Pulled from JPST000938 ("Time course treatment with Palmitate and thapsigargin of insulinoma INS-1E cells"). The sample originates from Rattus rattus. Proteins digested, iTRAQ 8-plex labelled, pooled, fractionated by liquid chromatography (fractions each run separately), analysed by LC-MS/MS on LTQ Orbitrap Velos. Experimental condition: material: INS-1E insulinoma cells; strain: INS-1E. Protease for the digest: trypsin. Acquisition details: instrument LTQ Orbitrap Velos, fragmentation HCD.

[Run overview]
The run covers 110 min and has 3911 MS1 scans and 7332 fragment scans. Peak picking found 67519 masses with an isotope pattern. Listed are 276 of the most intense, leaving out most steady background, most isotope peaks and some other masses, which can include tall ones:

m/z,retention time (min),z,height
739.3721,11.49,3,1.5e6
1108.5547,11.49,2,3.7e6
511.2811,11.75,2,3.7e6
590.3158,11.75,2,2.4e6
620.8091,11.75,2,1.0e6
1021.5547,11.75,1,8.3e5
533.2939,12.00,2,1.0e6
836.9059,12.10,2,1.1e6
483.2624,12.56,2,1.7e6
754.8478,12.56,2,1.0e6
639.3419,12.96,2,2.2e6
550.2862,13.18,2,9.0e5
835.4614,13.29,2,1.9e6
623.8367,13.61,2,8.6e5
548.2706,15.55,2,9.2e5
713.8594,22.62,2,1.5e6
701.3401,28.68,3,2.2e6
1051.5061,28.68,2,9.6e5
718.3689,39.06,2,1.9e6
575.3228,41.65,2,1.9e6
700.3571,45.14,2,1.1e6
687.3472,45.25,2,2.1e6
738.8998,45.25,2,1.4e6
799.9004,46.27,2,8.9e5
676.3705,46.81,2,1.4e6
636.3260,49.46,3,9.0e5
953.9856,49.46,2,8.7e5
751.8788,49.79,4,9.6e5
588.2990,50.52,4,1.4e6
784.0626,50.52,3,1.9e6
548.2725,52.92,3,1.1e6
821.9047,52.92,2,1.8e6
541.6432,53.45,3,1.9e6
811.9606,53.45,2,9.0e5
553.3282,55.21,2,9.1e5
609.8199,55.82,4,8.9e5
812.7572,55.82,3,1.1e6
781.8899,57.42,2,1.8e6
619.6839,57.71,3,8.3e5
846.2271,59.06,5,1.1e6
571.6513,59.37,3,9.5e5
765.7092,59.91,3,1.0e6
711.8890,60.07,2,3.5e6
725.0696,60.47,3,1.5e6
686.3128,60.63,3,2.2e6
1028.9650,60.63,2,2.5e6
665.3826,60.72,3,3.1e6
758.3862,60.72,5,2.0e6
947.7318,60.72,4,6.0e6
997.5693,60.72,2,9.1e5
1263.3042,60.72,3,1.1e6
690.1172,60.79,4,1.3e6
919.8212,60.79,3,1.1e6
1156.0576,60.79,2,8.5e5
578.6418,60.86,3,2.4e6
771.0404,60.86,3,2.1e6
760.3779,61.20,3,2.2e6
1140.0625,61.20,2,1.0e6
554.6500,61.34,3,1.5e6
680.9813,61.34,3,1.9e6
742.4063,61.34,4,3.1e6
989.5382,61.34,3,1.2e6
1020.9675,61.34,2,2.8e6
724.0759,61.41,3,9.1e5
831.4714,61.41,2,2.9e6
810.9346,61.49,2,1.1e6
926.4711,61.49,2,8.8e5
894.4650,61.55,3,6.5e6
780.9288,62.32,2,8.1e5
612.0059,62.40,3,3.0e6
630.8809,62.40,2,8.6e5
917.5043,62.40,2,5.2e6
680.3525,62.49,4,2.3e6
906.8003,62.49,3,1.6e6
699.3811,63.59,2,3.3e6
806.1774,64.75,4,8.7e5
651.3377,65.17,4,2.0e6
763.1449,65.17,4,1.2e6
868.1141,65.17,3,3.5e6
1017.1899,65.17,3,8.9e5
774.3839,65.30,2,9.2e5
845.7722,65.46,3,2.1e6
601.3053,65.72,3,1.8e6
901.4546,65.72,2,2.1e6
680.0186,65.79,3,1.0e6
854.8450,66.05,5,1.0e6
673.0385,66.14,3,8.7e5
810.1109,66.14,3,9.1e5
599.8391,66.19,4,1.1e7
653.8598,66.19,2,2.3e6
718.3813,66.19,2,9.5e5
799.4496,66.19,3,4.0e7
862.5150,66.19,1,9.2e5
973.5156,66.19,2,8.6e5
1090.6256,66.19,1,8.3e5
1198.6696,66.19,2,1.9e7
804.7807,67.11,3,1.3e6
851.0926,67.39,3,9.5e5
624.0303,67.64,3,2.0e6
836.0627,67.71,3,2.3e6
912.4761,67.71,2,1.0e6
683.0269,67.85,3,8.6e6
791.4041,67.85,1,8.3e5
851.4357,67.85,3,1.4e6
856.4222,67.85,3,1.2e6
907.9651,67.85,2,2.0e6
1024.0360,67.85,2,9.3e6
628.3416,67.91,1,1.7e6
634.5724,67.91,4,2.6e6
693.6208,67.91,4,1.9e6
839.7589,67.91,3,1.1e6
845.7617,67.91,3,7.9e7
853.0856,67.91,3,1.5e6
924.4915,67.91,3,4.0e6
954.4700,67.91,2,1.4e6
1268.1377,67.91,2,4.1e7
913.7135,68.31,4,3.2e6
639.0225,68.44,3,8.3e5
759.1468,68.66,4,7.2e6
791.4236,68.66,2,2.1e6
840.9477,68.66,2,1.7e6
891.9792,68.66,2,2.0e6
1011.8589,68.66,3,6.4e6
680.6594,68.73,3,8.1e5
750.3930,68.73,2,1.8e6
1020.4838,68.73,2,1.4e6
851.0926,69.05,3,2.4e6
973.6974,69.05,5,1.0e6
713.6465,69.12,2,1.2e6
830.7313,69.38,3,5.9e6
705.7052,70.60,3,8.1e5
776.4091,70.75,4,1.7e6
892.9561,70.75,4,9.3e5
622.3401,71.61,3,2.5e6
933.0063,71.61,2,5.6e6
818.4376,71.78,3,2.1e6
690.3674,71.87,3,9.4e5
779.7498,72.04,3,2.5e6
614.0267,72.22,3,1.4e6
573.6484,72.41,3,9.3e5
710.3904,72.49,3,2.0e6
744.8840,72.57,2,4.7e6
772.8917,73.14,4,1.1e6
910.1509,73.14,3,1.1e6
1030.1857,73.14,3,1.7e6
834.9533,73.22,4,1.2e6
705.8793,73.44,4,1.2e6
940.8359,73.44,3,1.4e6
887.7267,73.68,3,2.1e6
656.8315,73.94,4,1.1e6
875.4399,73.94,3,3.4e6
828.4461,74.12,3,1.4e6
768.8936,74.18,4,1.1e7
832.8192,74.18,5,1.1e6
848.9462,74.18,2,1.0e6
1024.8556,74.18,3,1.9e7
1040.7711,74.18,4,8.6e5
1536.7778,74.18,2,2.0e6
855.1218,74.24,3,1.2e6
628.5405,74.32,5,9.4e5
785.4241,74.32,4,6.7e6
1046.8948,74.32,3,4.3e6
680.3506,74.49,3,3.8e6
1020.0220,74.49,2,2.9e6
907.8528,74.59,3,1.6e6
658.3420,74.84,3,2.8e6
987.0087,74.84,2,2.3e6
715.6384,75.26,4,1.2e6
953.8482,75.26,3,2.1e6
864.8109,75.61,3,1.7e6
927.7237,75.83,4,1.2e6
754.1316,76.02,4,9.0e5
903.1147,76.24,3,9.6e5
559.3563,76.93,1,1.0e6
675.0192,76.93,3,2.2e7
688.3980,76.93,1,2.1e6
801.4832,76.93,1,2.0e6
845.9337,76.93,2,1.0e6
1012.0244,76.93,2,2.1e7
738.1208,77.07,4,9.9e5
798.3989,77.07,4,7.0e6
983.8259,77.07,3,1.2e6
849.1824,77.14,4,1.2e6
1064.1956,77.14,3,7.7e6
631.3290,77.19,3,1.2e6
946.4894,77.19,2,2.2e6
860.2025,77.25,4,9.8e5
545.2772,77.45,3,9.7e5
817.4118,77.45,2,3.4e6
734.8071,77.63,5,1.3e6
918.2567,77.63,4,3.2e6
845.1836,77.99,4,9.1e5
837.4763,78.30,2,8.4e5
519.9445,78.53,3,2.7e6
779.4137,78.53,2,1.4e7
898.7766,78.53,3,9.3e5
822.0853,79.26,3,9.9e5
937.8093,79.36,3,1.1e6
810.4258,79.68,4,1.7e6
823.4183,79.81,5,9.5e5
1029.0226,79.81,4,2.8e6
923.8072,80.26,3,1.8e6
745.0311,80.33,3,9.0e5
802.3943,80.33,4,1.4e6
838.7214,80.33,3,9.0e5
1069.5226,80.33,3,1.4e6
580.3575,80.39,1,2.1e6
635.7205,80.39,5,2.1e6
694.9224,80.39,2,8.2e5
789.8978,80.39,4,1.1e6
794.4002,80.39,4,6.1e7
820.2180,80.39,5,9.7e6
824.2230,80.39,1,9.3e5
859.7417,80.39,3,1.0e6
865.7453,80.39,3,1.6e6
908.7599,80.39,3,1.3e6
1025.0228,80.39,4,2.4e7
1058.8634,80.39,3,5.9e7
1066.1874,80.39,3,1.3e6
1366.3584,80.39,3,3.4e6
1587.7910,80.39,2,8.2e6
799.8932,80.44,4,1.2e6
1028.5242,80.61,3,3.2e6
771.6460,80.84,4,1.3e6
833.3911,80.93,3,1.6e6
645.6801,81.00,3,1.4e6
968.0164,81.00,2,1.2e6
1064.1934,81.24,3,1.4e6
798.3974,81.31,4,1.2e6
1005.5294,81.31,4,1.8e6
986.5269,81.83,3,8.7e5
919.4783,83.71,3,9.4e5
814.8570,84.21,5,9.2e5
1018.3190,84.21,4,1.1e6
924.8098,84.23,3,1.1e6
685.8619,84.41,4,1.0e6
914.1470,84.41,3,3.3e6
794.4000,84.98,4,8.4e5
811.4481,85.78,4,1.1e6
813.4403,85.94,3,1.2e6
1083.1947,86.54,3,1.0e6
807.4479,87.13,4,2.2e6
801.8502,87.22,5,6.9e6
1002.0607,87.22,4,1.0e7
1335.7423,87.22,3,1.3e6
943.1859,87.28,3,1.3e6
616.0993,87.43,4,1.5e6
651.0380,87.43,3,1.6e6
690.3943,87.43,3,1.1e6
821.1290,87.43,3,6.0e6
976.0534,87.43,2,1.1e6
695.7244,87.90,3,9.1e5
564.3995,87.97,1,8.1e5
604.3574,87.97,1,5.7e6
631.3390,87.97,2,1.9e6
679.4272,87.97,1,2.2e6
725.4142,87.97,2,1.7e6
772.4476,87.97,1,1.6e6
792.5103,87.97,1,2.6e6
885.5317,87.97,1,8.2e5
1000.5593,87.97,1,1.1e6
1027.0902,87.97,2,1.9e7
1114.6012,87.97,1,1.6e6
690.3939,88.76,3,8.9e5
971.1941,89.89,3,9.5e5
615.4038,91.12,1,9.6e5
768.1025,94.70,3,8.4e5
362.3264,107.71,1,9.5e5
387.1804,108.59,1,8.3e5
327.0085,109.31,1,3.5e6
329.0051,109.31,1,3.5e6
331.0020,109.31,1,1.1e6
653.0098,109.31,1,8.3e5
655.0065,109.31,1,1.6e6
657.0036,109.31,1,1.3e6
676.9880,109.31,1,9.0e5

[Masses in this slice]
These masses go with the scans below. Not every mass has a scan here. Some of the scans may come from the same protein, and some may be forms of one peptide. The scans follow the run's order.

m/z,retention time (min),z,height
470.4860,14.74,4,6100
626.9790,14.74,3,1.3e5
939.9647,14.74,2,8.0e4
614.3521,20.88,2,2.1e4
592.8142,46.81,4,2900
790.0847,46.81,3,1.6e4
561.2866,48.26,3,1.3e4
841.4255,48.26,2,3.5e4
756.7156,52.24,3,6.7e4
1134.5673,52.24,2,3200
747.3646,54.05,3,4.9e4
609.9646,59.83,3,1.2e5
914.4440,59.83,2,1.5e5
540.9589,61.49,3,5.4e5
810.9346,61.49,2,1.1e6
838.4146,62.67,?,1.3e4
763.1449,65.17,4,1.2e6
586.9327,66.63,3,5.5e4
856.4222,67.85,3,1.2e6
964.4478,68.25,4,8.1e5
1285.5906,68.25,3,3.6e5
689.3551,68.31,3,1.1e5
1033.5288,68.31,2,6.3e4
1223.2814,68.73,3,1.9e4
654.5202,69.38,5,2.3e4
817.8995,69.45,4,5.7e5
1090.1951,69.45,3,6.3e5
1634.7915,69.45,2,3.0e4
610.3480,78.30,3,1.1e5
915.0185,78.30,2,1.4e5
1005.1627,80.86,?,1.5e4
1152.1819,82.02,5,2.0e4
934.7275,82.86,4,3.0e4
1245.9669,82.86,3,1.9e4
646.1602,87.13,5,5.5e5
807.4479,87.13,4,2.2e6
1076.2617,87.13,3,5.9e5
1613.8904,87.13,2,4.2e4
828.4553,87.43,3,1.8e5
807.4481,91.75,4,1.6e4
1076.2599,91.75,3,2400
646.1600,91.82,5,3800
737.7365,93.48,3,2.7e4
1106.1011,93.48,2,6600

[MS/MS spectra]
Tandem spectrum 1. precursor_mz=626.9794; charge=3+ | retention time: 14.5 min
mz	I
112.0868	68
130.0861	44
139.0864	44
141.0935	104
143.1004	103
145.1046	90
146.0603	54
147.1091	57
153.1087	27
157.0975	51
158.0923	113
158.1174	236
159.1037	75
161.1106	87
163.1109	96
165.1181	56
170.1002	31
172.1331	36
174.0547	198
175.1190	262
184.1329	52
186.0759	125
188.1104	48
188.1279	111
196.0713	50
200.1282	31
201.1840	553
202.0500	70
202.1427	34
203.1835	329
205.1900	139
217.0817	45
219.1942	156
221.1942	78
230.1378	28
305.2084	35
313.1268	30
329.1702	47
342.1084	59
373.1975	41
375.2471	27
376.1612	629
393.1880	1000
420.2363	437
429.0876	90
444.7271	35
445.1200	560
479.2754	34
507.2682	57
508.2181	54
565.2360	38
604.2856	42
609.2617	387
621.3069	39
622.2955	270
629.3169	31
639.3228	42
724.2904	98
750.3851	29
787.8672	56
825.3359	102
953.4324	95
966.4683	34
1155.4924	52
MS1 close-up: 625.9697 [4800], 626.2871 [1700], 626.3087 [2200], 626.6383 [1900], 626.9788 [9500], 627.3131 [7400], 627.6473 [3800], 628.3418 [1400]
Ion assignments: 112.0868 -> Imm-R-NH3, 158.0923 -> y1-NH3, 175.1190 -> y1, 217.0817 -> internal TD, 305.2084 -> whole tag, 376.1612 -> y2-NH3, 393.1880 -> y2, 420.2363 -> b1, 479.2754 -> a2, 507.2682 -> b2, 508.2181 -> y3, 604.2856 -> b3-H2O, 609.2617 -> y4, 621.3069 -> precursor-NH3+++, 622.2955 -> b3, 629.3169 -> y7++, 724.2904 -> y5, 825.3359 -> y6
Suggested sequence: [+304.2054]-DSDK[+304.2054]TDTDW[+31.9898]R (0.90)
Source protein: Eukaryotic translation initiation factor 4B (Eif4b, Q5RKG9, Rattus norvegicus)

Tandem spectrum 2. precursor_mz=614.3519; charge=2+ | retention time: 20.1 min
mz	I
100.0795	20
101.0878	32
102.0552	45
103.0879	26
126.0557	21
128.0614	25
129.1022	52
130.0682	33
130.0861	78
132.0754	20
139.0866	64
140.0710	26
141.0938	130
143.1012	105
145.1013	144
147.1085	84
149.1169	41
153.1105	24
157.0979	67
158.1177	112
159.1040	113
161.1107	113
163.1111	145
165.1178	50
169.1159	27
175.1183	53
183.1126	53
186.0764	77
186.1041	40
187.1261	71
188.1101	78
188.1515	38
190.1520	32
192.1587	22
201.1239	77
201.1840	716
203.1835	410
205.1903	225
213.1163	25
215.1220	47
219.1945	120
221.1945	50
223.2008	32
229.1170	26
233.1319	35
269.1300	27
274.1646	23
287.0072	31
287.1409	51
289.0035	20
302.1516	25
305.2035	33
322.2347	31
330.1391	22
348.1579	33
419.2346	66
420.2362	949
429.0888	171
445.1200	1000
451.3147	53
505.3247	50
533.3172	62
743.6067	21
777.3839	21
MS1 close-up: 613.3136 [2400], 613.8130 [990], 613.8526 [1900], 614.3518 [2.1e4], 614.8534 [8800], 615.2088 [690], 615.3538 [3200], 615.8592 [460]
Ion assignments: none made
Suggested sequence: none found

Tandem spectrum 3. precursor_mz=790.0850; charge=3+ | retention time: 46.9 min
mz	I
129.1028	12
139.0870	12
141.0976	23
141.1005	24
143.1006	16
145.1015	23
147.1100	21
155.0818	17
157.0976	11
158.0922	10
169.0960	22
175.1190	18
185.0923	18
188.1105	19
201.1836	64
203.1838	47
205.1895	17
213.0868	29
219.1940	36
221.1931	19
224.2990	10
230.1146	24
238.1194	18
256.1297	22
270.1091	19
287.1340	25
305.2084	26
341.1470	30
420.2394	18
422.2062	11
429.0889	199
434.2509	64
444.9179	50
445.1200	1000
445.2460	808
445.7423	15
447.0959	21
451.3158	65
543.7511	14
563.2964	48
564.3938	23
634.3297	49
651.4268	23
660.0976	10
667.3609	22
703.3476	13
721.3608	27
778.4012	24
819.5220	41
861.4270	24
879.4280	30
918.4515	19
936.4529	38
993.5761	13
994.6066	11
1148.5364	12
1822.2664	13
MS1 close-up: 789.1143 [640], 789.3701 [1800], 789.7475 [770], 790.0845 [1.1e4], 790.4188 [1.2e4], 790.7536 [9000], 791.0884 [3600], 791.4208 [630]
Ion assignments: 305.2084 -> whole tag, 434.2509 -> b1, 451.3158 -> y1, 563.2964 -> b2, 564.3938 -> y2, 634.3297 -> b3, 651.4268 -> y3, 703.3476 -> b4-H2O, 721.3608 -> b4, 819.5220 -> y5, 861.4270 -> b6-H2O, 879.4280 -> b6, 918.4515 -> b7-H2O, 936.4529 -> b7, 993.5761 -> y7, 1148.5364 -> b9
Suggested sequence: [+304.2054]-EEASGTGPDQVSSPASLK[+304.2054] (0.99)
Source protein: Protein Atg16l2 (Atg16l2, D4A9M7, Rattus norvegicus)

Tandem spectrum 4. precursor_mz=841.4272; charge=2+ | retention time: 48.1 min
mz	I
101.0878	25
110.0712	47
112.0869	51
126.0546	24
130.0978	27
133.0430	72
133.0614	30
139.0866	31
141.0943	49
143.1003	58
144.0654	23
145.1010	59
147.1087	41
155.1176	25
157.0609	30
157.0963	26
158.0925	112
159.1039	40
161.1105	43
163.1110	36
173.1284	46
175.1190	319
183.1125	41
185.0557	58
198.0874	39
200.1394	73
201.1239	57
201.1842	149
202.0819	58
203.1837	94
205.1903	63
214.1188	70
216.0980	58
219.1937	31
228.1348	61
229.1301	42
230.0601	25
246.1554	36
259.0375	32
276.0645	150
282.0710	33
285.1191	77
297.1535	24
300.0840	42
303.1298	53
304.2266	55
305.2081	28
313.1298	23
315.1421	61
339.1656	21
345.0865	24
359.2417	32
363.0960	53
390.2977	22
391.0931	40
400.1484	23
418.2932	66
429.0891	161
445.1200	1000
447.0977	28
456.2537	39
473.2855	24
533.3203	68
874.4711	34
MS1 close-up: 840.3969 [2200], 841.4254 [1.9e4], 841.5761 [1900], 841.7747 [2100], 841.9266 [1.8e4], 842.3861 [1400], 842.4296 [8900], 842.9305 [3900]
Ion assignments: 112.0869 -> Imm-R-NH3, 133.0430 -> Imm-C(cam), 158.0925 -> y1-NH3, 175.1190 -> y1, 229.1301 -> y2-NH3, 246.1554 -> y2, 305.2081 -> whole tag, 359.2417 -> y3, 390.2977 -> a1, 418.2932 -> b1, 456.2537 -> y4-NH3, 473.2855 -> y4, 533.3203 -> b2, 874.4711 -> y8
Suggested sequence: [+304.2054]-LDC[+57.0215]DSNTVNLAR (0.99)
Source protein: E3 ubiquitin-protein ligase RNF146 (Rnf146, Q5XIK5, Rattus norvegicus)

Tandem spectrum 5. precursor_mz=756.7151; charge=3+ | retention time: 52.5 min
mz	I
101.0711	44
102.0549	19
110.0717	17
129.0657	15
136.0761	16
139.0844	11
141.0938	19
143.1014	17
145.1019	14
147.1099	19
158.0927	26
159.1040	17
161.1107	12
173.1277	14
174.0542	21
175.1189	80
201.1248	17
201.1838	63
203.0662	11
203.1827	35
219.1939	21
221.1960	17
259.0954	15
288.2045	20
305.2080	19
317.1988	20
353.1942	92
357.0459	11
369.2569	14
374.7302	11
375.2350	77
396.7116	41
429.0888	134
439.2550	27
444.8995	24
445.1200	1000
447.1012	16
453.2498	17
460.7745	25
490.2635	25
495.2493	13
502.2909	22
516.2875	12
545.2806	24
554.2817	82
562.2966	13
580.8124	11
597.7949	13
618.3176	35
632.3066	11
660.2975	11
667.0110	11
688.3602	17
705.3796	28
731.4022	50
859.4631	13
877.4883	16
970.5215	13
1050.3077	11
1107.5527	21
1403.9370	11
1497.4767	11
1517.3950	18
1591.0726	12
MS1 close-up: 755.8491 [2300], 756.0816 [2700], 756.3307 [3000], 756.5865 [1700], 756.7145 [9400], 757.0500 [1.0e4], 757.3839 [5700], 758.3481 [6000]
Ion assignments: 101.0711 -> Imm-Q, 102.0549 -> Imm-E, 158.0927 -> y1-NH3, 175.1189 -> y1, 288.2045 -> y2, 305.2080 -> whole tag, 353.1942 -> b3++, 375.2350 -> y3, 396.7116 -> b4++, 453.2498 -> b5++, 490.2635 -> y4, 545.2806 -> b7-H2O++, 554.2817 -> b7++, 597.7949 -> b8++, 618.3176 -> y5, 632.3066 -> b9-H2O++, 688.3602 -> b3-NH3, 705.3796 -> b3, 731.4022 -> y6, 859.4631 -> y7, 1107.5527 -> b7
Suggested sequence: [+304.2054]-REDSLSDSSQQLQDSLR (0.99)
Source protein: a variant or close relative of ELKS/Rab6-interacting/CAST family member 1 (Erc1, Q811U3, Rattus norvegicus)

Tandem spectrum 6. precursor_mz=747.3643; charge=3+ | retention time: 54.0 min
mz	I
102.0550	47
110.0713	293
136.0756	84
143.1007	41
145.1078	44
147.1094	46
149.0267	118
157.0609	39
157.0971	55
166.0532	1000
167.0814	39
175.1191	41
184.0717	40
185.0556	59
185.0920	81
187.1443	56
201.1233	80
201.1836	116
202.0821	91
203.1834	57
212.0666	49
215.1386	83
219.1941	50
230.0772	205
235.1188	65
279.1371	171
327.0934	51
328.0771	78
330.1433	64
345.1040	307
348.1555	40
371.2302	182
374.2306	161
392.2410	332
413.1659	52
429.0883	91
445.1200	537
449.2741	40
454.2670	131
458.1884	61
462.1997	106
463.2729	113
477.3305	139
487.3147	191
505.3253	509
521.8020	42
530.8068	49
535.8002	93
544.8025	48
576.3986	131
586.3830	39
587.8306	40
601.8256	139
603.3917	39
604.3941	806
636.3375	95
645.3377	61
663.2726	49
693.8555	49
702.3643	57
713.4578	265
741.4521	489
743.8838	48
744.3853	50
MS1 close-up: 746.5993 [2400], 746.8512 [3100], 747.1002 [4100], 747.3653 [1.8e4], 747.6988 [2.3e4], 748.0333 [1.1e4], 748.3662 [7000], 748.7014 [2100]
Ion assignments: none made
Suggested sequence: no confident match

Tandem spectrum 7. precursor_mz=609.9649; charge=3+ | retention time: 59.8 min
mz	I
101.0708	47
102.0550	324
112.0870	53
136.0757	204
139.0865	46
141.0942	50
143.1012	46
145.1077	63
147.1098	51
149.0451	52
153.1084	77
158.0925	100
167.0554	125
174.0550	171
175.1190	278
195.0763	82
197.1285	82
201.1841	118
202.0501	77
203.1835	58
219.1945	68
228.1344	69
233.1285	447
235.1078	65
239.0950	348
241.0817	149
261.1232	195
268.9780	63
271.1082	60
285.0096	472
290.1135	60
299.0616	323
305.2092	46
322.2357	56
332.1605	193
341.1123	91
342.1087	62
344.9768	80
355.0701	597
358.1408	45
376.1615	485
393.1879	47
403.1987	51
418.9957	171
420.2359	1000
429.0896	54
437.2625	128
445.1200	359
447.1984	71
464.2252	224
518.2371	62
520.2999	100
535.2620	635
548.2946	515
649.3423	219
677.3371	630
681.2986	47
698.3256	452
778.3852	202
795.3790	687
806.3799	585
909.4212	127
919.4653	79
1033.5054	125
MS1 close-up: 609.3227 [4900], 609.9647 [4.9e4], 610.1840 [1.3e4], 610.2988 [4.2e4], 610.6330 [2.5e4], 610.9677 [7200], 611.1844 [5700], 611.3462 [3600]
Ion assignments: 101.0708 -> Imm-Q, 102.0550 -> Imm-E, 112.0870 -> Imm-R-NH3, 136.0757 -> Imm-Y, 158.0925 -> y1-NH3, 175.1190 -> y1, 228.1344 -> internal LN, 233.1285 -> internal PY-CO, 235.1078 -> internal YA, 261.1232 -> internal PY, 290.1135 -> internal AW[+31.9898], 305.2092 -> whole tag, 332.1605 -> internal PYA, 376.1615 -> y2-NH3, 393.1879 -> y2, 403.1987 -> internal PYAA, 420.2359 -> b1, 447.1984 -> y3-NH3, 464.2252 -> y3, 518.2371 -> y4-NH3, 520.2999 -> a2, 535.2620 -> y4, 548.2946 -> b2, 649.3423 -> a3, 677.3371 -> b3, 681.2986 -> y5-NH3, 698.3256 -> y5, 778.3852 -> a4, 795.3790 -> y6, 806.3799 -> b4, 909.4212 -> y7, 919.4653 -> b5, 1033.5054 -> b6
Suggested sequence: [+304.2054]-DQEELNPYAAW[+31.9898]R (0.90)
Source protein: Mitochondrial import inner membrane translocase subunit TIM44 (Timm44, O35094, Rattus norvegicus)

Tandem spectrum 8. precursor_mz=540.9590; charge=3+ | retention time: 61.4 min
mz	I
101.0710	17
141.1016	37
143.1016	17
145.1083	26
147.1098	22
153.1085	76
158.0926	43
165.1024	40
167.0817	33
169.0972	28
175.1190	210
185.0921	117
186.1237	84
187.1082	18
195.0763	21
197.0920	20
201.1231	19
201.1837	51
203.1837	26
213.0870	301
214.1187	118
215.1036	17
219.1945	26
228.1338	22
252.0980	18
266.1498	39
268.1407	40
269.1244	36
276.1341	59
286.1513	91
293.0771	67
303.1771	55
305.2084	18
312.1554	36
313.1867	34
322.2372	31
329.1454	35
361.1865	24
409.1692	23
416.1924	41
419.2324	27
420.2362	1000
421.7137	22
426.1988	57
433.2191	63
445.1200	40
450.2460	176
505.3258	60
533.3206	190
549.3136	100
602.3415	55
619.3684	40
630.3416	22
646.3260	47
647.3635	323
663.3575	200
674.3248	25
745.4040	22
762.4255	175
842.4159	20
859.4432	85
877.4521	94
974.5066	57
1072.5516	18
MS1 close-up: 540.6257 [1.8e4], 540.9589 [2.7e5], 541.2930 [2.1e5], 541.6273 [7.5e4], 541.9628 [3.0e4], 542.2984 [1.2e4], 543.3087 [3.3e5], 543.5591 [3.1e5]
Ion assignments: 101.0710 -> Imm-Q, 158.0926 -> y1-NH3, 175.1190 -> y1, 185.0921 -> internal PD-CO, 186.1237 -> internal VN-CO, 187.1082 -> internal DV-CO, 213.0870 -> internal PD, 214.1187 -> internal VN, 215.1036 -> internal DV, 228.1338 -> internal LN, 276.1341 -> internal FQ, 286.1513 -> y2-NH3, 303.1771 -> y2, 305.2084 -> whole tag, 312.1554 -> internal PDV, 313.1867 -> internal VNV, 329.1454 -> internal DVN, 361.1865 -> internal NVF, 420.2362 -> b1, 426.1988 -> internal NPDV, 433.2191 -> y3-NH3, 450.2460 -> y3, 505.3258 -> a2, 533.3206 -> b2, 549.3136 -> y4, 619.3684 -> a3, 630.3416 -> b3-NH3, 646.3260 -> y5-NH3, 647.3635 -> b3, 663.3575 -> y5, 745.4040 -> y6-NH3, 762.4255 -> y6, 842.4159 -> b5-NH3, 859.4432 -> b5, 877.4521 -> y7, 974.5066 -> y8, 1072.5516 -> b7
Suggested sequence: [+304.2054]-DLNPDVNVFQR (0.99)
Source protein: V-type proton ATPase 116 kDa subunit a 1 (Atp6v0a1, P25286, Rattus norvegicus)

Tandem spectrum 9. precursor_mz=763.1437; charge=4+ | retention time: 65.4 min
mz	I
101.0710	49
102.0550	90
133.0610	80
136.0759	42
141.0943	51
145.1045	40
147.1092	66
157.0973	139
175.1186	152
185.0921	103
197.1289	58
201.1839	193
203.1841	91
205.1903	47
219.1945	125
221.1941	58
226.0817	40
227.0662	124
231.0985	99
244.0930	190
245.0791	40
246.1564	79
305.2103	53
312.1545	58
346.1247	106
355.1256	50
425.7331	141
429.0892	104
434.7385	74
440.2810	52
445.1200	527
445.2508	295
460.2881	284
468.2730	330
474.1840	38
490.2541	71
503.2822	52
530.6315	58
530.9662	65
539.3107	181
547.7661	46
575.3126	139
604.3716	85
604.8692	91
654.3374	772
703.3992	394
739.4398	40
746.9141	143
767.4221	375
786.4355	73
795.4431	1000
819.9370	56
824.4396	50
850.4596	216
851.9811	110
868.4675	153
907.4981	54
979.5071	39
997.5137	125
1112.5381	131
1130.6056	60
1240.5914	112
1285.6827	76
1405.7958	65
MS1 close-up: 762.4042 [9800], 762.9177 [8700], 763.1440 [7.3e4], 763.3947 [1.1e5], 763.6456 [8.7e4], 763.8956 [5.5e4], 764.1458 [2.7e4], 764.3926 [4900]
Ion assignments: none made
Suggested sequence: no peptide assigned

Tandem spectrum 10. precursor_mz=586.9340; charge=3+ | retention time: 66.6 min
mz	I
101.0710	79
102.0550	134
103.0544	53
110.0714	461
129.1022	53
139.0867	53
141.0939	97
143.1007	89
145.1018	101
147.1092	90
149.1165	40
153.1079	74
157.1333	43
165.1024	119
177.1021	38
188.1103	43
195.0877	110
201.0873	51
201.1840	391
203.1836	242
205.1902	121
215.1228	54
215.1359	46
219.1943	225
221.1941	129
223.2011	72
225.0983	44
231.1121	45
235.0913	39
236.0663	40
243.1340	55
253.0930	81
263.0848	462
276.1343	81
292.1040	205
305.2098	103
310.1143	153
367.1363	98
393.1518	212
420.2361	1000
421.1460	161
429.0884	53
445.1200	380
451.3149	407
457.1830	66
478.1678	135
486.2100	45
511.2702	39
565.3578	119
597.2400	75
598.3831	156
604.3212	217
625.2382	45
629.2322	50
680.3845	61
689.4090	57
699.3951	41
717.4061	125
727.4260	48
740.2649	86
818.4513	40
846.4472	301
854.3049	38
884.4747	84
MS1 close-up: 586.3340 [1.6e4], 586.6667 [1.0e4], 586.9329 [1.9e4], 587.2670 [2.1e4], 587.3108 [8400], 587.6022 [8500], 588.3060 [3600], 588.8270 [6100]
Ion assignments: none made
Suggested sequence: unidentified

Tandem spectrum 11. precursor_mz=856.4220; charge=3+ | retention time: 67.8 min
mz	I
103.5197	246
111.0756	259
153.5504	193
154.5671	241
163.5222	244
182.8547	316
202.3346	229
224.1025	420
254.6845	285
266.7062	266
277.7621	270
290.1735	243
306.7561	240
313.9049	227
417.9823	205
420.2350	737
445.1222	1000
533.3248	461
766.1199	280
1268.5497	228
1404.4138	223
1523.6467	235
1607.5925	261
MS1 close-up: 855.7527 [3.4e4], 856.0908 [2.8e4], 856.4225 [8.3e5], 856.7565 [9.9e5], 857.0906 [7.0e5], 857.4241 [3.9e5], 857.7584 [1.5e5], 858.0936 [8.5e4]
Ion assignments: none made
Suggested sequence: unknown

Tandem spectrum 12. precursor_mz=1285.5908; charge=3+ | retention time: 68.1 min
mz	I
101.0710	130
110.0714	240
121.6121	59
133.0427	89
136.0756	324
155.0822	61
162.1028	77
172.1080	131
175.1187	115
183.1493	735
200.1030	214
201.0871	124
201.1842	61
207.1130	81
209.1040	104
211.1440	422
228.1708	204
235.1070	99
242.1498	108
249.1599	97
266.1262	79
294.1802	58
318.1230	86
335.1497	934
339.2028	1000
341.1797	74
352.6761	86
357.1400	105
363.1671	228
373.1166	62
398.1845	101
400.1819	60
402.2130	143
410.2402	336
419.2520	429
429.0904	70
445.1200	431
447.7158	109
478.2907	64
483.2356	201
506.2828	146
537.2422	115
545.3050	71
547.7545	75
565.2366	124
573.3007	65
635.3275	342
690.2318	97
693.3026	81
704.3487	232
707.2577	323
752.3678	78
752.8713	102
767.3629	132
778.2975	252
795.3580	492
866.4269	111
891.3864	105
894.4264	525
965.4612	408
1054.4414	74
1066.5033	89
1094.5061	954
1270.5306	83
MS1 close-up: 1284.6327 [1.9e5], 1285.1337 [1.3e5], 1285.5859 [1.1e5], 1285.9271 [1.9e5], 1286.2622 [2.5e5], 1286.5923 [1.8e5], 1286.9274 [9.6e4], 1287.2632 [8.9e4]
Ion assignments: 101.0710 -> Imm-Q, 110.0714 -> Imm-H, 133.0427 -> Imm-C(cam), 136.0756 -> Imm-Y, 172.1080 -> internal QA-CO, 175.1187 -> y1, 183.1493 -> internal PI-CO, 200.1030 -> internal QA, 201.0871 -> internal AE, 207.1130 -> internal AY-CO, 209.1040 -> internal AH, 211.1440 -> internal PI, 235.1070 -> internal AY, 242.1498 -> internal IQ, 266.1262 -> internal HQ, 318.1230 -> y2-NH3, 335.1497 -> y2, 339.2028 -> internal PIQ, 357.1400 -> internal PSGD, 363.1671 -> internal QAY, 373.1166 -> internal PC[+57.0215]D, 410.2402 -> internal PIQA, 419.2520 -> b1, 478.2907 -> a2, 506.2828 -> b2, 565.2366 -> internal PSGDAH, 573.3007 -> internal PIQAY, 635.3275 -> b3, 690.2318 -> y5-NH3, 707.2577 -> y5, 767.3629 -> a4, 778.2975 -> y6, 795.3580 -> b4, 866.4269 -> a5, 891.3864 -> y7, 894.4264 -> b5, 965.4612 -> b6, 1054.4414 -> y8, 1066.5033 -> a7, 1094.5061 -> b7, 1270.5306 -> y10
Suggested sequence: [+304.2054]-NSEC[+57.0215]VAEPIQAYIIPSGDAHQSEYIAPC[+57.0215]DC[+57.0215]R (0.90)
Source protein: Xaa-Pro aminopeptidase 1 (Xpnpep1, O54975, Rattus norvegicus)

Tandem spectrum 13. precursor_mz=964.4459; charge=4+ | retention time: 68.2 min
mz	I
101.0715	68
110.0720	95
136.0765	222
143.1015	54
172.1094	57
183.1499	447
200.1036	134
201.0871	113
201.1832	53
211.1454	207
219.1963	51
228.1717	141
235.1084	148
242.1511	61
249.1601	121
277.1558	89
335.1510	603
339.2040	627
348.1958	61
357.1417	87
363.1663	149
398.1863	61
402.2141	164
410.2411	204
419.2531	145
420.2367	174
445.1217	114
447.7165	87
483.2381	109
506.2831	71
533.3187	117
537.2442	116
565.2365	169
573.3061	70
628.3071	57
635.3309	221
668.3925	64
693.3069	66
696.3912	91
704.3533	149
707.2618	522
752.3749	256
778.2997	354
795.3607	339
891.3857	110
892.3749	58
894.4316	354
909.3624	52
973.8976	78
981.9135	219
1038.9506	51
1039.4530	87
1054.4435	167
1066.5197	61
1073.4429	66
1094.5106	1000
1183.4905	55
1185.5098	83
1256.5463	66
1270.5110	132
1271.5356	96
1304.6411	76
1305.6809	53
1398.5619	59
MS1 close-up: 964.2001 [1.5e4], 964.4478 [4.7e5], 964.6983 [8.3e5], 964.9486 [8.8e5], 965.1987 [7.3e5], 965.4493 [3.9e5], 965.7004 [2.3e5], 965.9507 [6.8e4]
Same neutral mass as scan 12, at another charge and at about the same time. Recurring here: scan 12's b5, b7, y2, y5, y6, y7, y8 and y10.
Ion assignments: 101.0715 -> Imm-Q, 110.0720 -> Imm-H, 136.0765 -> Imm-Y, 172.1094 -> internal QA-CO, 183.1499 -> internal PI-CO, 200.1036 -> internal QA, 201.0871 -> internal AE, 211.1454 -> internal PI, 235.1084 -> internal AY, 242.1511 -> internal IQ, 249.1601 -> internal YI-CO, 277.1558 -> internal YI, 335.1510 -> y2, 339.2040 -> internal PIQ, 348.1958 -> internal AYI, 357.1417 -> internal PSGD, 363.1663 -> internal QAY, 410.2411 -> internal PIQA, 419.2531 -> b1, 506.2831 -> b2, 565.2365 -> internal PSGDAH, 573.3061 -> internal PIQAY, 635.3309 -> b3, 707.2618 -> y5, 778.2997 -> y6, 795.3607 -> b4, 891.3857 -> y7, 892.3749 -> y7 iso1, 894.4316 -> b5, 981.9135 -> y17++, 1054.4435 -> y8, 1066.5197 -> a7, 1094.5106 -> b7, 1183.4905 -> y9, 1270.5110 -> y10, 1271.5356 -> y10 iso1, 1304.6411 -> b9, 1398.5619 -> y11
Suggested sequence: [+304.2054]-NSEC[+57.0215]VAEPIQAYIIPSGDAHQSEYIAPC[+57.0215]DC[+57.0215]R (0.99)
Source protein: Xaa-Pro aminopeptidase 1 (Xpnpep1, O54975, Rattus norvegicus)

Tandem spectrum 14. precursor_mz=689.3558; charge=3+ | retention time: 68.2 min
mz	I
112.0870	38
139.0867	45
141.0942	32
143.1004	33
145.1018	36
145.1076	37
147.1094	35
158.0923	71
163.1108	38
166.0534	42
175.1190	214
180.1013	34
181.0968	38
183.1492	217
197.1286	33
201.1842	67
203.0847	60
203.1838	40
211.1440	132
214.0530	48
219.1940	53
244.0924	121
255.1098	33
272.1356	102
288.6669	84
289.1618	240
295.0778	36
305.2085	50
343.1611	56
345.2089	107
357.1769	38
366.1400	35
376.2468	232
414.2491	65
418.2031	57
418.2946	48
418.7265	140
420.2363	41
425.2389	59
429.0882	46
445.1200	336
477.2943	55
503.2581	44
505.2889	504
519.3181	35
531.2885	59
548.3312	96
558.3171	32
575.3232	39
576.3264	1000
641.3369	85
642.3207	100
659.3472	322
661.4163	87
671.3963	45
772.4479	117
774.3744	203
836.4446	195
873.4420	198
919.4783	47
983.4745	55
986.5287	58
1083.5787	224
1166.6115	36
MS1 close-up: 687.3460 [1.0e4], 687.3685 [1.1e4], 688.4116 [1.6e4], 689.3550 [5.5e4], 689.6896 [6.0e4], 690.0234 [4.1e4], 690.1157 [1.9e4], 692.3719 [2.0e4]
Ion assignments: 112.0870 -> Imm-R-NH3, 158.0923 -> y1-NH3, 175.1190 -> y1, 183.1492 -> internal PL-CO, 211.1440 -> internal PL, 244.0924 -> internal DQ, 272.1356 -> y2-NH3, 289.1618 -> y2, 295.0778 -> internal M[+15.9949]M[+15.9949], 305.2085 -> whole tag, 343.1611 -> internal VDQ, 357.1769 -> internal DQL, 376.2468 -> b1, 418.2031 -> y3, 425.2389 -> internal PLVD, 477.2943 -> a2, 505.2889 -> b2, 531.2885 -> y4, 548.3312 -> a3, 558.3171 -> b3-H2O, 576.3264 -> b3, 641.3369 -> y5-H2O, 642.3207 -> y5-NH3, 659.3472 -> y5, 671.3963 -> b4-H2O, 772.4479 -> b5-CH4SO, 774.3744 -> y6, 836.4446 -> b5, 873.4420 -> y7, 919.4783 -> b6-CH4SO, 983.4745 -> b6, 986.5287 -> y8, 1083.5787 -> y9, 1166.6115 -> y10-CH4SO
Suggested sequence: [+304.2054]-AEALM[+15.9949]M[+15.9949]PLVDQLENR (0.99)
Source protein: HEAT repeat-containing protein 1 (Heatr1, M0R3U0, Rattus norvegicus)

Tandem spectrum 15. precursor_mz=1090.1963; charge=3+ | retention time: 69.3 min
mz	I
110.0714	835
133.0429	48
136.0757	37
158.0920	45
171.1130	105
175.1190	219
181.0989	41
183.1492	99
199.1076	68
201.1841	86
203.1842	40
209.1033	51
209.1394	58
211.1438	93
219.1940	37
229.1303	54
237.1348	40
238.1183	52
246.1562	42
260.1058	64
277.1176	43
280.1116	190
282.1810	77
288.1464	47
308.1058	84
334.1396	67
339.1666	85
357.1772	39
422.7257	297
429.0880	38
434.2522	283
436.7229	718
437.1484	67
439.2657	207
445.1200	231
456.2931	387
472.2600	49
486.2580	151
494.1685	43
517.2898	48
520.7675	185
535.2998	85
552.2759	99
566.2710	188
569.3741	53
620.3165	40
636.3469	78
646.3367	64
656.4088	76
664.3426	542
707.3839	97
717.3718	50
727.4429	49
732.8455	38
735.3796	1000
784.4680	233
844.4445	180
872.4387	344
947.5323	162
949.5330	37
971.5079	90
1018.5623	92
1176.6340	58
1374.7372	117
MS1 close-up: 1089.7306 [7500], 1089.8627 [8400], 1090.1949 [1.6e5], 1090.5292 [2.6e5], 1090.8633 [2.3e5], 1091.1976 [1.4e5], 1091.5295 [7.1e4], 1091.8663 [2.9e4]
Ion assignments: 110.0714 -> Imm-H, 133.0429 -> Imm-C(cam), 136.0757 -> Imm-Y, 158.0920 -> y1-NH3, 171.1130 -> internal GL, 175.1190 -> y1, 181.0989 -> internal PT-H2O, 183.1492 -> internal IP-CO, 199.1076 -> internal PT, 209.1033 -> internal AH, 209.1394 -> internal HV-CO, 211.1438 -> internal IP, 229.1303 -> y2-NH3, 237.1348 -> internal HV, 246.1562 -> y2, 260.1058 -> internal VC[+57.0215], 277.1176 -> internal FE, 280.1116 -> internal C[+57.0215]F-CO, 282.1810 -> internal PLA, 308.1058 -> internal C[+57.0215]F, 334.1396 -> internal FEG, 357.1772 -> internal PTGT, 434.2522 -> b1, 436.7229 -> b5++, 437.1484 -> internal C[+57.0215]FE, 439.2657 -> y4-NH3, 456.2931 -> y4, 486.2580 -> b6++, 494.1685 -> internal C[+57.0215]FEG, 517.2898 -> b2-H2O, 535.2998 -> b2, 566.2710 -> b7++, 569.3741 -> y5, 636.3469 -> a3, 646.3367 -> b3-H2O, 656.4088 -> y6, 664.3426 -> b3, 707.3839 -> a4, 717.3718 -> b4-H2O, 727.4429 -> y7, 732.8455 -> b10++, 735.3796 -> b4, 784.4680 -> y8, 844.4445 -> a5, 872.4387 -> b5, 947.5323 -> y9, 971.5079 -> b6, 1018.5623 -> y10, 1176.6340 -> y12, 1374.7372 -> y14
Suggested sequence: [+304.2054]-ETEAHVC[+57.0215]FEGLDSDPTGTAYGASIPLAR (0.99)
Source protein: Sulfite oxidase, mitochondrial (Suox, Q07116, Rattus norvegicus)

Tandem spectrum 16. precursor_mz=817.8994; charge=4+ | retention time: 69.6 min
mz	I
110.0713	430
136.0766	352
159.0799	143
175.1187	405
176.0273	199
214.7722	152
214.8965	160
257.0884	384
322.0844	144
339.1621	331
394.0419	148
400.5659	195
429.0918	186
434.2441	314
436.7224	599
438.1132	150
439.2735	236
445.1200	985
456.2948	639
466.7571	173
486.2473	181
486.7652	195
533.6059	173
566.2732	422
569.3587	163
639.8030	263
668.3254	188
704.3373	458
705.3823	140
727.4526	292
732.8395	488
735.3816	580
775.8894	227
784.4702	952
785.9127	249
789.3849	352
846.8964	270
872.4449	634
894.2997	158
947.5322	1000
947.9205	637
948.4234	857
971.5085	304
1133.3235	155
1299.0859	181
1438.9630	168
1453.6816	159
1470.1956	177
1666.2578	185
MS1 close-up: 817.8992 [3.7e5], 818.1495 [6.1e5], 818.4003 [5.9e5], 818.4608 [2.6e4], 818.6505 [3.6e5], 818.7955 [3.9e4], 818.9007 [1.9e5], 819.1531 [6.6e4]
Same neutral mass as scan 15, at another charge and at about the same time. Shared peaks include scan 15's b6++, b7++, b10++, y1, y4, y7, y8 and y9.
Ion assignments: 110.0713 -> Imm-H, 136.0766 -> Imm-Y, 159.0799 -> internal TG, 175.1187 -> y1, 434.2441 -> b1, 436.7224 -> b5++, 439.2735 -> y4-NH3, 456.2948 -> y4, 486.2473 -> b6++, 566.2732 -> b7++, 639.8030 -> b8++, 704.3373 -> b9++, 727.4526 -> y7, 732.8395 -> b10++, 735.3816 -> b4, 784.4702 -> y8, 789.3849 -> b11++, 846.8964 -> b12++, 872.4449 -> b5, 947.5322 -> y9, 947.9205 -> b14++, 948.4234 -> b14++ iso1, 971.5085 -> b6
Suggested sequence: [+304.2054]-ETEAHVC[+57.0215]FEGLDSDPTGTAYGASIPLAR (0.99)
Source protein: Sulfite oxidase, mitochondrial (Suox, Q07116, Rattus norvegicus)

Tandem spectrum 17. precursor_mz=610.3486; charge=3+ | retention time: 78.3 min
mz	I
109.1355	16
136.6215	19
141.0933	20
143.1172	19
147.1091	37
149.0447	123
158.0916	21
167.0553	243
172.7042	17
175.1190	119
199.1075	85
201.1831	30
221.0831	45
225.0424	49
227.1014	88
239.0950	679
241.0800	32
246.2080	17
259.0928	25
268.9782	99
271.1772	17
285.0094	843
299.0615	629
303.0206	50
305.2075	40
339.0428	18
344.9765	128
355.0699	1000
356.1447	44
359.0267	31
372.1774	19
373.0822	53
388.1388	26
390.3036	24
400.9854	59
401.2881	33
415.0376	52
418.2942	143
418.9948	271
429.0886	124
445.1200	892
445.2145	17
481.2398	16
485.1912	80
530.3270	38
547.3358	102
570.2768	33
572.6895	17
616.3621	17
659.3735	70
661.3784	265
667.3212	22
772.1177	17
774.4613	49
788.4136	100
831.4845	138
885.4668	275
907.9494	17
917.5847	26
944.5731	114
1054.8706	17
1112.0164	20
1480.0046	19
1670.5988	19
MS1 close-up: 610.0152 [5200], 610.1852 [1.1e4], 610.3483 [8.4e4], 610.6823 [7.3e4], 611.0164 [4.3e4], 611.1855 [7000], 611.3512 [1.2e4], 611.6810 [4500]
Ion assignments: 158.0916 -> y1-NH3, 175.1190 -> y1, 271.1772 -> y2-NH3, 305.2075 -> whole tag, 390.3036 -> a1, 401.2881 -> y3, 418.2942 -> b1, 530.3270 -> y4, 547.3358 -> b2, 659.3735 -> y5, 661.3784 -> b3, 774.4613 -> b4, 788.4136 -> y6, 831.4845 -> b5, 885.4668 -> y7, 944.5731 -> b6
Suggested sequence: [+304.2054]-LENLGIPEEELLR (0.99)
Source protein: Protein Dr1 (Dr1, Q5XI68, Rattus norvegicus)

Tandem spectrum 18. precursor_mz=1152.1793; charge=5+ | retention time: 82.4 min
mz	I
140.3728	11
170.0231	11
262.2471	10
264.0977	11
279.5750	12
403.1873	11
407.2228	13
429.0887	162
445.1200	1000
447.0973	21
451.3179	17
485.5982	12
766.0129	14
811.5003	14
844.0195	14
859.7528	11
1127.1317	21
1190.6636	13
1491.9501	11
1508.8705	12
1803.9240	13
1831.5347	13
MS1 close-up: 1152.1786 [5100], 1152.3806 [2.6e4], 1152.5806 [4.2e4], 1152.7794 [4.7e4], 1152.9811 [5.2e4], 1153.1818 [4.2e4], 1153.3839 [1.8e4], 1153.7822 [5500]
Ion assignments: none made
Suggested sequence: no peptide assigned

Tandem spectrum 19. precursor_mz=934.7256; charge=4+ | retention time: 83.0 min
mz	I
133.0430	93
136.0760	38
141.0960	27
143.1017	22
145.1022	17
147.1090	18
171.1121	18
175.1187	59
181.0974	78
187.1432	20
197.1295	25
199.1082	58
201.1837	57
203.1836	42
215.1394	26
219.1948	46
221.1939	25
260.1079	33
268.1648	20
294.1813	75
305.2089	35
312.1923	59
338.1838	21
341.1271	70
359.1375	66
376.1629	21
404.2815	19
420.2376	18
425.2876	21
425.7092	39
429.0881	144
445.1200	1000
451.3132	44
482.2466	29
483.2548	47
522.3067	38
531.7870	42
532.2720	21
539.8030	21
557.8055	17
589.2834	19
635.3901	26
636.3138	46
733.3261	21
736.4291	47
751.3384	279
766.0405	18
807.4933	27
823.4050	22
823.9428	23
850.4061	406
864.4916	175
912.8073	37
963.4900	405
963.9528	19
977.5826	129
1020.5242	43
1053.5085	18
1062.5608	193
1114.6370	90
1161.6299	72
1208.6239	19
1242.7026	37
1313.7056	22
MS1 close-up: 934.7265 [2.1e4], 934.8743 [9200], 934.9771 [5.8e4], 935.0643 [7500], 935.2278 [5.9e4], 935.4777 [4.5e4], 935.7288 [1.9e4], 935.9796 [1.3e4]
Ion assignments: 133.0430 -> Imm-C(cam), 136.0760 -> Imm-Y, 171.1121 -> internal LG, 175.1187 -> y1, 181.0974 -> internal PT-H2O, 187.1432 -> internal TI-CO, 197.1295 -> internal TI-H2O, 199.1082 -> internal PT, 215.1394 -> internal TI, 260.1079 -> internal VC[+57.0215], 294.1813 -> internal PTI-H2O, 305.2089 -> whole tag, 312.1923 -> internal PTI, 338.1838 -> y2, 341.1271 -> internal C[+57.0215]PT-H2O, 359.1375 -> internal C[+57.0215]PT, 522.3067 -> y4, 557.8055 -> y10++, 635.3901 -> y5, 636.3138 -> b3, 733.3261 -> b4-H2O, 736.4291 -> y6, 751.3384 -> b4, 807.4933 -> y7, 823.4050 -> y15++, 850.4061 -> b5, 864.4916 -> y8, 963.4900 -> b6, 977.5826 -> y9, 1062.5608 -> b7, 1114.6370 -> y10, 1161.6299 -> b8, 1242.7026 -> y11, 1313.7056 -> y12
Suggested sequence: [+304.2054]-SEDDVLVVC[+57.0215]PTILTEDGM[+15.9949]QAQHLGATLALYR (0.99)
Source protein: ATP-dependent RNA helicase DHX29 (Dhx29, D3ZHW0, Rattus norvegicus)

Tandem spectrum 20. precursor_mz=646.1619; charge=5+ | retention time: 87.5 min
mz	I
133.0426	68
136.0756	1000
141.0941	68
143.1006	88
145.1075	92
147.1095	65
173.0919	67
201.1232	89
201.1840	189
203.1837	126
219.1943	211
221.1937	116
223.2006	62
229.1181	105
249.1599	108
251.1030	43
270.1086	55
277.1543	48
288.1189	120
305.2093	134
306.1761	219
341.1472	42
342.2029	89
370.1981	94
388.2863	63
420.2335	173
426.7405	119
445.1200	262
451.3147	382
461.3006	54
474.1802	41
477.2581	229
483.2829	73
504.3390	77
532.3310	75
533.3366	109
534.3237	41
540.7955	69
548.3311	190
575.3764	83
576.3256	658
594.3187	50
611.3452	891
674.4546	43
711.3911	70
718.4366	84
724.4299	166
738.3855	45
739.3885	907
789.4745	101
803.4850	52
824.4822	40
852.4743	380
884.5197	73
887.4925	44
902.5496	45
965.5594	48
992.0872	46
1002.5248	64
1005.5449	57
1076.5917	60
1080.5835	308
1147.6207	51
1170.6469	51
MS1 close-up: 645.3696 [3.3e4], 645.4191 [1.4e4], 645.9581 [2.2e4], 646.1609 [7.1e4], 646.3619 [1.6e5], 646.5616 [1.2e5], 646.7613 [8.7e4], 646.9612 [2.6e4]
Ion assignments: 133.0426 -> Imm-C(cam), 136.0756 -> Imm-Y, 173.0919 -> internal AT, 201.1232 -> internal LD-CO, 229.1181 -> internal LD, 249.1599 -> internal YI-CO, 270.1086 -> internal DAT-H2O, 277.1543 -> internal YI, 288.1189 -> internal DAT, 305.2093 -> whole tag, 306.1761 -> y2++, 342.2029 -> internal ILD, 420.2335 -> b1, 451.3147 -> y1, 477.2581 -> b2, 504.3390 -> internal AK[+304.2054], 548.3311 -> a3, 575.3764 -> internal AAK[+304.2054], 576.3256 -> b3, 594.3187 -> y2-NH3, 611.3452 -> y2, 674.4546 -> internal AAK[+304.2054]V, 711.3911 -> a4, 718.4366 -> internal AK[+304.2054]VD, 724.4299 -> y3, 739.3885 -> b4, 824.4822 -> a5, 852.4743 -> b5, 884.5197 -> b11++, 887.4925 -> y4, 965.5594 -> b6, 1002.5248 -> y5, 1080.5835 -> b7, 1170.6469 -> b17++
Suggested sequence: [+304.2054]-DGVYILDLAAK[+304.2054]VDATADYIC[+57.0215]K[+304.2054] (0.99)
Source protein: ATP-citrate synthase (Acly, P16638, Rattus norvegicus)

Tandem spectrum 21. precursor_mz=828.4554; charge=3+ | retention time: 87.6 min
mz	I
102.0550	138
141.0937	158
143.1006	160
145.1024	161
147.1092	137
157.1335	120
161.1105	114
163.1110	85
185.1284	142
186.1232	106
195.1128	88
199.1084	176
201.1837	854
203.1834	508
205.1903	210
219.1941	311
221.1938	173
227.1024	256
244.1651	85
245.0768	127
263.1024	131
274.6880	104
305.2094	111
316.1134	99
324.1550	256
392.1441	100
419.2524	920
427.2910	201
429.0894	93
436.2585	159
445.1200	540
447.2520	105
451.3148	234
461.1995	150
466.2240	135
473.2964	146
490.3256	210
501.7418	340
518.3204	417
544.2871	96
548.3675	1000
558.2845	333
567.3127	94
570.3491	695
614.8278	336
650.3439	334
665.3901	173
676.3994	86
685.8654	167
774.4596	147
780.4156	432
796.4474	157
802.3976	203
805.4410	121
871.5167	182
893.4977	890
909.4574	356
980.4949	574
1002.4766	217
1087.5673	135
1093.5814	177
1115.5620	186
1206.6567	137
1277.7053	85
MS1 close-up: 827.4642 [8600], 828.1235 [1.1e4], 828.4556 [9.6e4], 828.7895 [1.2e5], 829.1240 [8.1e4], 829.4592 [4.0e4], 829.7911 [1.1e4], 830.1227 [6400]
Ion assignments: none made
Suggested sequence: none found

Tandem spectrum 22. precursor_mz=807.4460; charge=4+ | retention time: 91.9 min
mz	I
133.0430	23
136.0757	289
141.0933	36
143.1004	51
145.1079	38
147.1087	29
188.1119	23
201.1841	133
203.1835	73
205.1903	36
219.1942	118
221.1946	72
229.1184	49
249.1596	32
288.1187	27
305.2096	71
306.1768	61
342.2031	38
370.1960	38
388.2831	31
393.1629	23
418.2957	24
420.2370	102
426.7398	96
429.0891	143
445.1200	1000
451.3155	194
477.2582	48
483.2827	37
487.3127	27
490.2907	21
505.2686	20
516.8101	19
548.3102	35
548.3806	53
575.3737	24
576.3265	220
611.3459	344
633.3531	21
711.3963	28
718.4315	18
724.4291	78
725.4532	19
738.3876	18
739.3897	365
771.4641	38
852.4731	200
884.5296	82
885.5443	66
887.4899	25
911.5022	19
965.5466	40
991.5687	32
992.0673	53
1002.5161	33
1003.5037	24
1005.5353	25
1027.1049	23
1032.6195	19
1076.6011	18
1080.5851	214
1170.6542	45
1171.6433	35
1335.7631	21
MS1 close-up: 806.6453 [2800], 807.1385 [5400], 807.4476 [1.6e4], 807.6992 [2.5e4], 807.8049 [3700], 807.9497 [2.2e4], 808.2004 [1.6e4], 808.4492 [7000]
The same neutral mass as scan 20, at another charge, but 4 min later. The peaks in common include scan 20's b7, b11++, y1, y2, y2++, y3, y4 and y5.
Ion assignments: 133.0430 -> Imm-C(cam), 136.0757 -> Imm-Y, 229.1184 -> internal LD, 288.1187 -> internal DAT, 305.2096 -> whole tag, 306.1768 -> y2++, 342.2031 -> internal ILD, 420.2370 -> b1, 451.3155 -> y1, 477.2582 -> b2, 505.2686 -> internal YILD, 575.3737 -> internal AAK[+304.2054], 576.3265 -> b3, 611.3459 -> y2, 711.3963 -> a4, 718.4315 -> internal AK[+304.2054]VD, 724.4291 -> y3, 739.3897 -> b4, 852.4731 -> b5, 884.5296 -> b11++, 887.4899 -> y4, 991.5687 -> b13++, 992.0673 -> b13++ iso1, 1002.5161 -> y5, 1003.5037 -> y5 iso1, 1080.5851 -> b7
Suggested sequence: [+304.2054]-DGVYILDLAAK[+304.2054]VDATADYIC[+57.0215]K[+304.2054] (0.99)
Source protein: ATP-citrate synthase (Acly, P16638, Rattus norvegicus)

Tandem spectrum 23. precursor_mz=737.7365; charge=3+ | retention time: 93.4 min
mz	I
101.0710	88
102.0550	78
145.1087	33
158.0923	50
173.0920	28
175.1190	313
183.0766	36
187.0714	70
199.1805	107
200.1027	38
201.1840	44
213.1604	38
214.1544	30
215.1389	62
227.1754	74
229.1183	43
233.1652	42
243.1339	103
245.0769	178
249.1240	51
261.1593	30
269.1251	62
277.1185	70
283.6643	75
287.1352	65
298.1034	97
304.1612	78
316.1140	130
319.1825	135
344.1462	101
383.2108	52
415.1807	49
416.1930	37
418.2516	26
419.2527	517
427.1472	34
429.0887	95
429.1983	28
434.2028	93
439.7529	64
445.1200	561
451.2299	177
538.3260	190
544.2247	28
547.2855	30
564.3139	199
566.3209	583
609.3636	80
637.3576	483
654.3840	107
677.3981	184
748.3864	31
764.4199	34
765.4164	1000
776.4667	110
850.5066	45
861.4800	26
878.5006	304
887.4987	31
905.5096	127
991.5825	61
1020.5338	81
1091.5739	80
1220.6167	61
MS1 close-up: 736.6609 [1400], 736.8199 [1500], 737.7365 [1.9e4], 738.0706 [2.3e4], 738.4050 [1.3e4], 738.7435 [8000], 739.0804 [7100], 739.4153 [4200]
Ion assignments: 101.0710 -> Imm-Q, 102.0550 -> Imm-E, 158.0923 -> y1-NH3, 175.1190 -> y1, 187.0714 -> internal AD, 199.1805 -> internal II-CO, 200.1027 -> internal AQ, 213.1604 -> internal VL, 215.1389 -> internal IE-CO, 227.1754 -> internal II, 229.1183 -> internal EV, 233.1652 -> internal LF-CO, 243.1339 -> internal IE, 245.0769 -> internal DE, 249.1240 -> internal FE-CO, 261.1593 -> internal LF, 277.1185 -> internal FE, 287.1352 -> y2-NH3, 298.1034 -> internal EAD-H2O, 304.1612 -> y2, 316.1140 -> internal EAD, 344.1462 -> internal DEV, 415.1807 -> internal ADEV, 419.2527 -> b1, 429.1983 -> internal IEAD, 434.2028 -> y3-NH3, 451.2299 -> y3, 538.3260 -> a2, 547.2855 -> y4-NH3, 564.3139 -> y4, 566.3209 -> b2, 609.3636 -> a3, 637.3576 -> b3, 677.3981 -> y5, 748.3864 -> b4-NH3, 765.4164 -> b4, 776.4667 -> y6, 850.5066 -> a5, 861.4800 -> b5-NH3, 878.5006 -> b5, 887.4987 -> y7-H2O, 905.5096 -> y7, 991.5825 -> b6, 1020.5338 -> y8, 1091.5739 -> y9, 1220.6167 -> y10
Suggested sequence: [+304.2054]-NFAQIIEADEVLLFER (0.99)
Source protein: Ras-related GTP-binding protein A (Rraga, Q63486, Rattus norvegicus)

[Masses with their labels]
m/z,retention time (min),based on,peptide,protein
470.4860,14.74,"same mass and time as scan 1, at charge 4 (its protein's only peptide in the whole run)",[+304.2054]-DSDK[+304.2054]TDTDW[+31.9898]R,Eif4b (rests on one peptide)
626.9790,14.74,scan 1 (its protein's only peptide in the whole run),[+304.2054]-DSDK[+304.2054]TDTDW[+31.9898]R,Eif4b (rests on one peptide)
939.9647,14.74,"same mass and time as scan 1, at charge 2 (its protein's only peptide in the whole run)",[+304.2054]-DSDK[+304.2054]TDTDW[+31.9898]R,Eif4b (rests on one peptide)
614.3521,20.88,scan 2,unlabelled,-
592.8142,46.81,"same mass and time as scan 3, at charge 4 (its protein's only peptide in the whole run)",[+304.2054]-EEASGTGPDQVSSPASLK[+304.2054],Atg16l2 (rests on one peptide)
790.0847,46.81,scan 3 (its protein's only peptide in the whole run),[+304.2054]-EEASGTGPDQVSSPASLK[+304.2054],Atg16l2 (rests on one peptide)
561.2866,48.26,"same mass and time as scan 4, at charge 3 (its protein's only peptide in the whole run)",[+304.2054]-LDC[+57.0215]DSNTVNLAR,Rnf146 (rests on one peptide)
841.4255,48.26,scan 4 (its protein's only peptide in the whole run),[+304.2054]-LDC[+57.0215]DSNTVNLAR,Rnf146 (rests on one peptide)
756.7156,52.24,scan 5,[+304.2054]-REDSLSDSSQQLQDSLR,a variant or close relative of Erc1
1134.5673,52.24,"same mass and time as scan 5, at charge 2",[+304.2054]-REDSLSDSSQQLQDSLR,a variant or close relative of Erc1
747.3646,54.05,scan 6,unlabelled,-
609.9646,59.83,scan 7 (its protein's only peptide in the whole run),[+304.2054]-DQEELNPYAAW[+31.9898]R,Timm44 (rests on one peptide)
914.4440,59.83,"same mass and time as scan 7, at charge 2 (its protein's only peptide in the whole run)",[+304.2054]-DQEELNPYAAW[+31.9898]R,Timm44 (rests on one peptide)
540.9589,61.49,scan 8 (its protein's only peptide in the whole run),[+304.2054]-DLNPDVNVFQR,Atp6v0a1 (rests on one peptide)
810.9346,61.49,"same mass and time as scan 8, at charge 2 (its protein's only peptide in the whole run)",[+304.2054]-DLNPDVNVFQR,Atp6v0a1 (rests on one peptide)
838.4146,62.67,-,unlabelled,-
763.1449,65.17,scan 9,unlabelled,-
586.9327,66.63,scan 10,unlabelled,-
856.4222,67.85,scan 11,unlabelled,-
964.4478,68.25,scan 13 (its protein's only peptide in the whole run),[+304.2054]-NSEC[+57.0215]VAEPIQAYIIPSGDAHQSEYIAPC[+57.0215]DC[+57.0215]R,Xpnpep1 (rests on one peptide)
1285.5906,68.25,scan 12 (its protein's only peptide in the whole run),[+304.2054]-NSEC[+57.0215]VAEPIQAYIIPSGDAHQSEYIAPC[+57.0215]DC[+57.0215]R,Xpnpep1 (rests on one peptide)
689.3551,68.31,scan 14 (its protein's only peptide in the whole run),[+304.2054]-AEALM[+15.9949]M[+15.9949]PLVDQLENR,Heatr1 (rests on one peptide)
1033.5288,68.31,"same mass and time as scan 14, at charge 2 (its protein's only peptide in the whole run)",[+304.2054]-AEALM[+15.9949]M[+15.9949]PLVDQLENR,Heatr1 (rests on one peptide)
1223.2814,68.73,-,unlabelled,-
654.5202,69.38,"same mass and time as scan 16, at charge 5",[+304.2054]-ETEAHVC[+57.0215]FEGLDSDPTGTAYGASIPLAR,Suox
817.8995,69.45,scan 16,[+304.2054]-ETEAHVC[+57.0215]FEGLDSDPTGTAYGASIPLAR,Suox
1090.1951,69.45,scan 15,[+304.2054]-ETEAHVC[+57.0215]FEGLDSDPTGTAYGASIPLAR,Suox
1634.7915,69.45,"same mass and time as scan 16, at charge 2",[+304.2054]-ETEAHVC[+57.0215]FEGLDSDPTGTAYGASIPLAR,Suox
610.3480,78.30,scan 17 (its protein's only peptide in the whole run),[+304.2054]-LENLGIPEEELLR,Dr1 (rests on one peptide)
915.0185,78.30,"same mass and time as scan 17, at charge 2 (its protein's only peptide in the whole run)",[+304.2054]-LENLGIPEEELLR,Dr1 (rests on one peptide)
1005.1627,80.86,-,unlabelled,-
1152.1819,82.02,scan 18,unlabelled,-
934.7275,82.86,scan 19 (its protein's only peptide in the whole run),[+304.2054]-SEDDVLVVC[+57.0215]PTILTEDGM[+15.9949]QAQHLGATLALYR,Dhx29 (rests on one peptide)
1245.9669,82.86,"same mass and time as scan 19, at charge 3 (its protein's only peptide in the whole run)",[+304.2054]-SEDDVLVVC[+57.0215]PTILTEDGM[+15.9949]QAQHLGATLALYR,Dhx29 (rests on one peptide)
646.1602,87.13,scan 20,[+304.2054]-DGVYILDLAAK[+304.2054]VDATADYIC[+57.0215]K[+304.2054],Acly
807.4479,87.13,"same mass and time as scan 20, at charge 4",[+304.2054]-DGVYILDLAAK[+304.2054]VDATADYIC[+57.0215]K[+304.2054],Acly
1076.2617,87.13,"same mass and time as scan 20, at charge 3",[+304.2054]-DGVYILDLAAK[+304.2054]VDATADYIC[+57.0215]K[+304.2054],Acly
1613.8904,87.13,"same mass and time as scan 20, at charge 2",[+304.2054]-DGVYILDLAAK[+304.2054]VDATADYIC[+57.0215]K[+304.2054],Acly
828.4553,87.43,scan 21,unlabelled,-
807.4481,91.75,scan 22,[+304.2054]-DGVYILDLAAK[+304.2054]VDATADYIC[+57.0215]K[+304.2054],Acly
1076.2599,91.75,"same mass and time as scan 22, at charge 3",[+304.2054]-DGVYILDLAAK[+304.2054]VDATADYIC[+57.0215]K[+304.2054],Acly
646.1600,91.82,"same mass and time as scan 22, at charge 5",[+304.2054]-DGVYILDLAAK[+304.2054]VDATADYIC[+57.0215]K[+304.2054],Acly
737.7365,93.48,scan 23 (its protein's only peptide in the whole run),[+304.2054]-NFAQIIEADEVLLFER,Rraga (rests on one peptide)
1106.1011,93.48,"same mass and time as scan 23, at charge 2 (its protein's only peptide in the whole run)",[+304.2054]-NFAQIIEADEVLLFER,Rraga (rests on one peptide)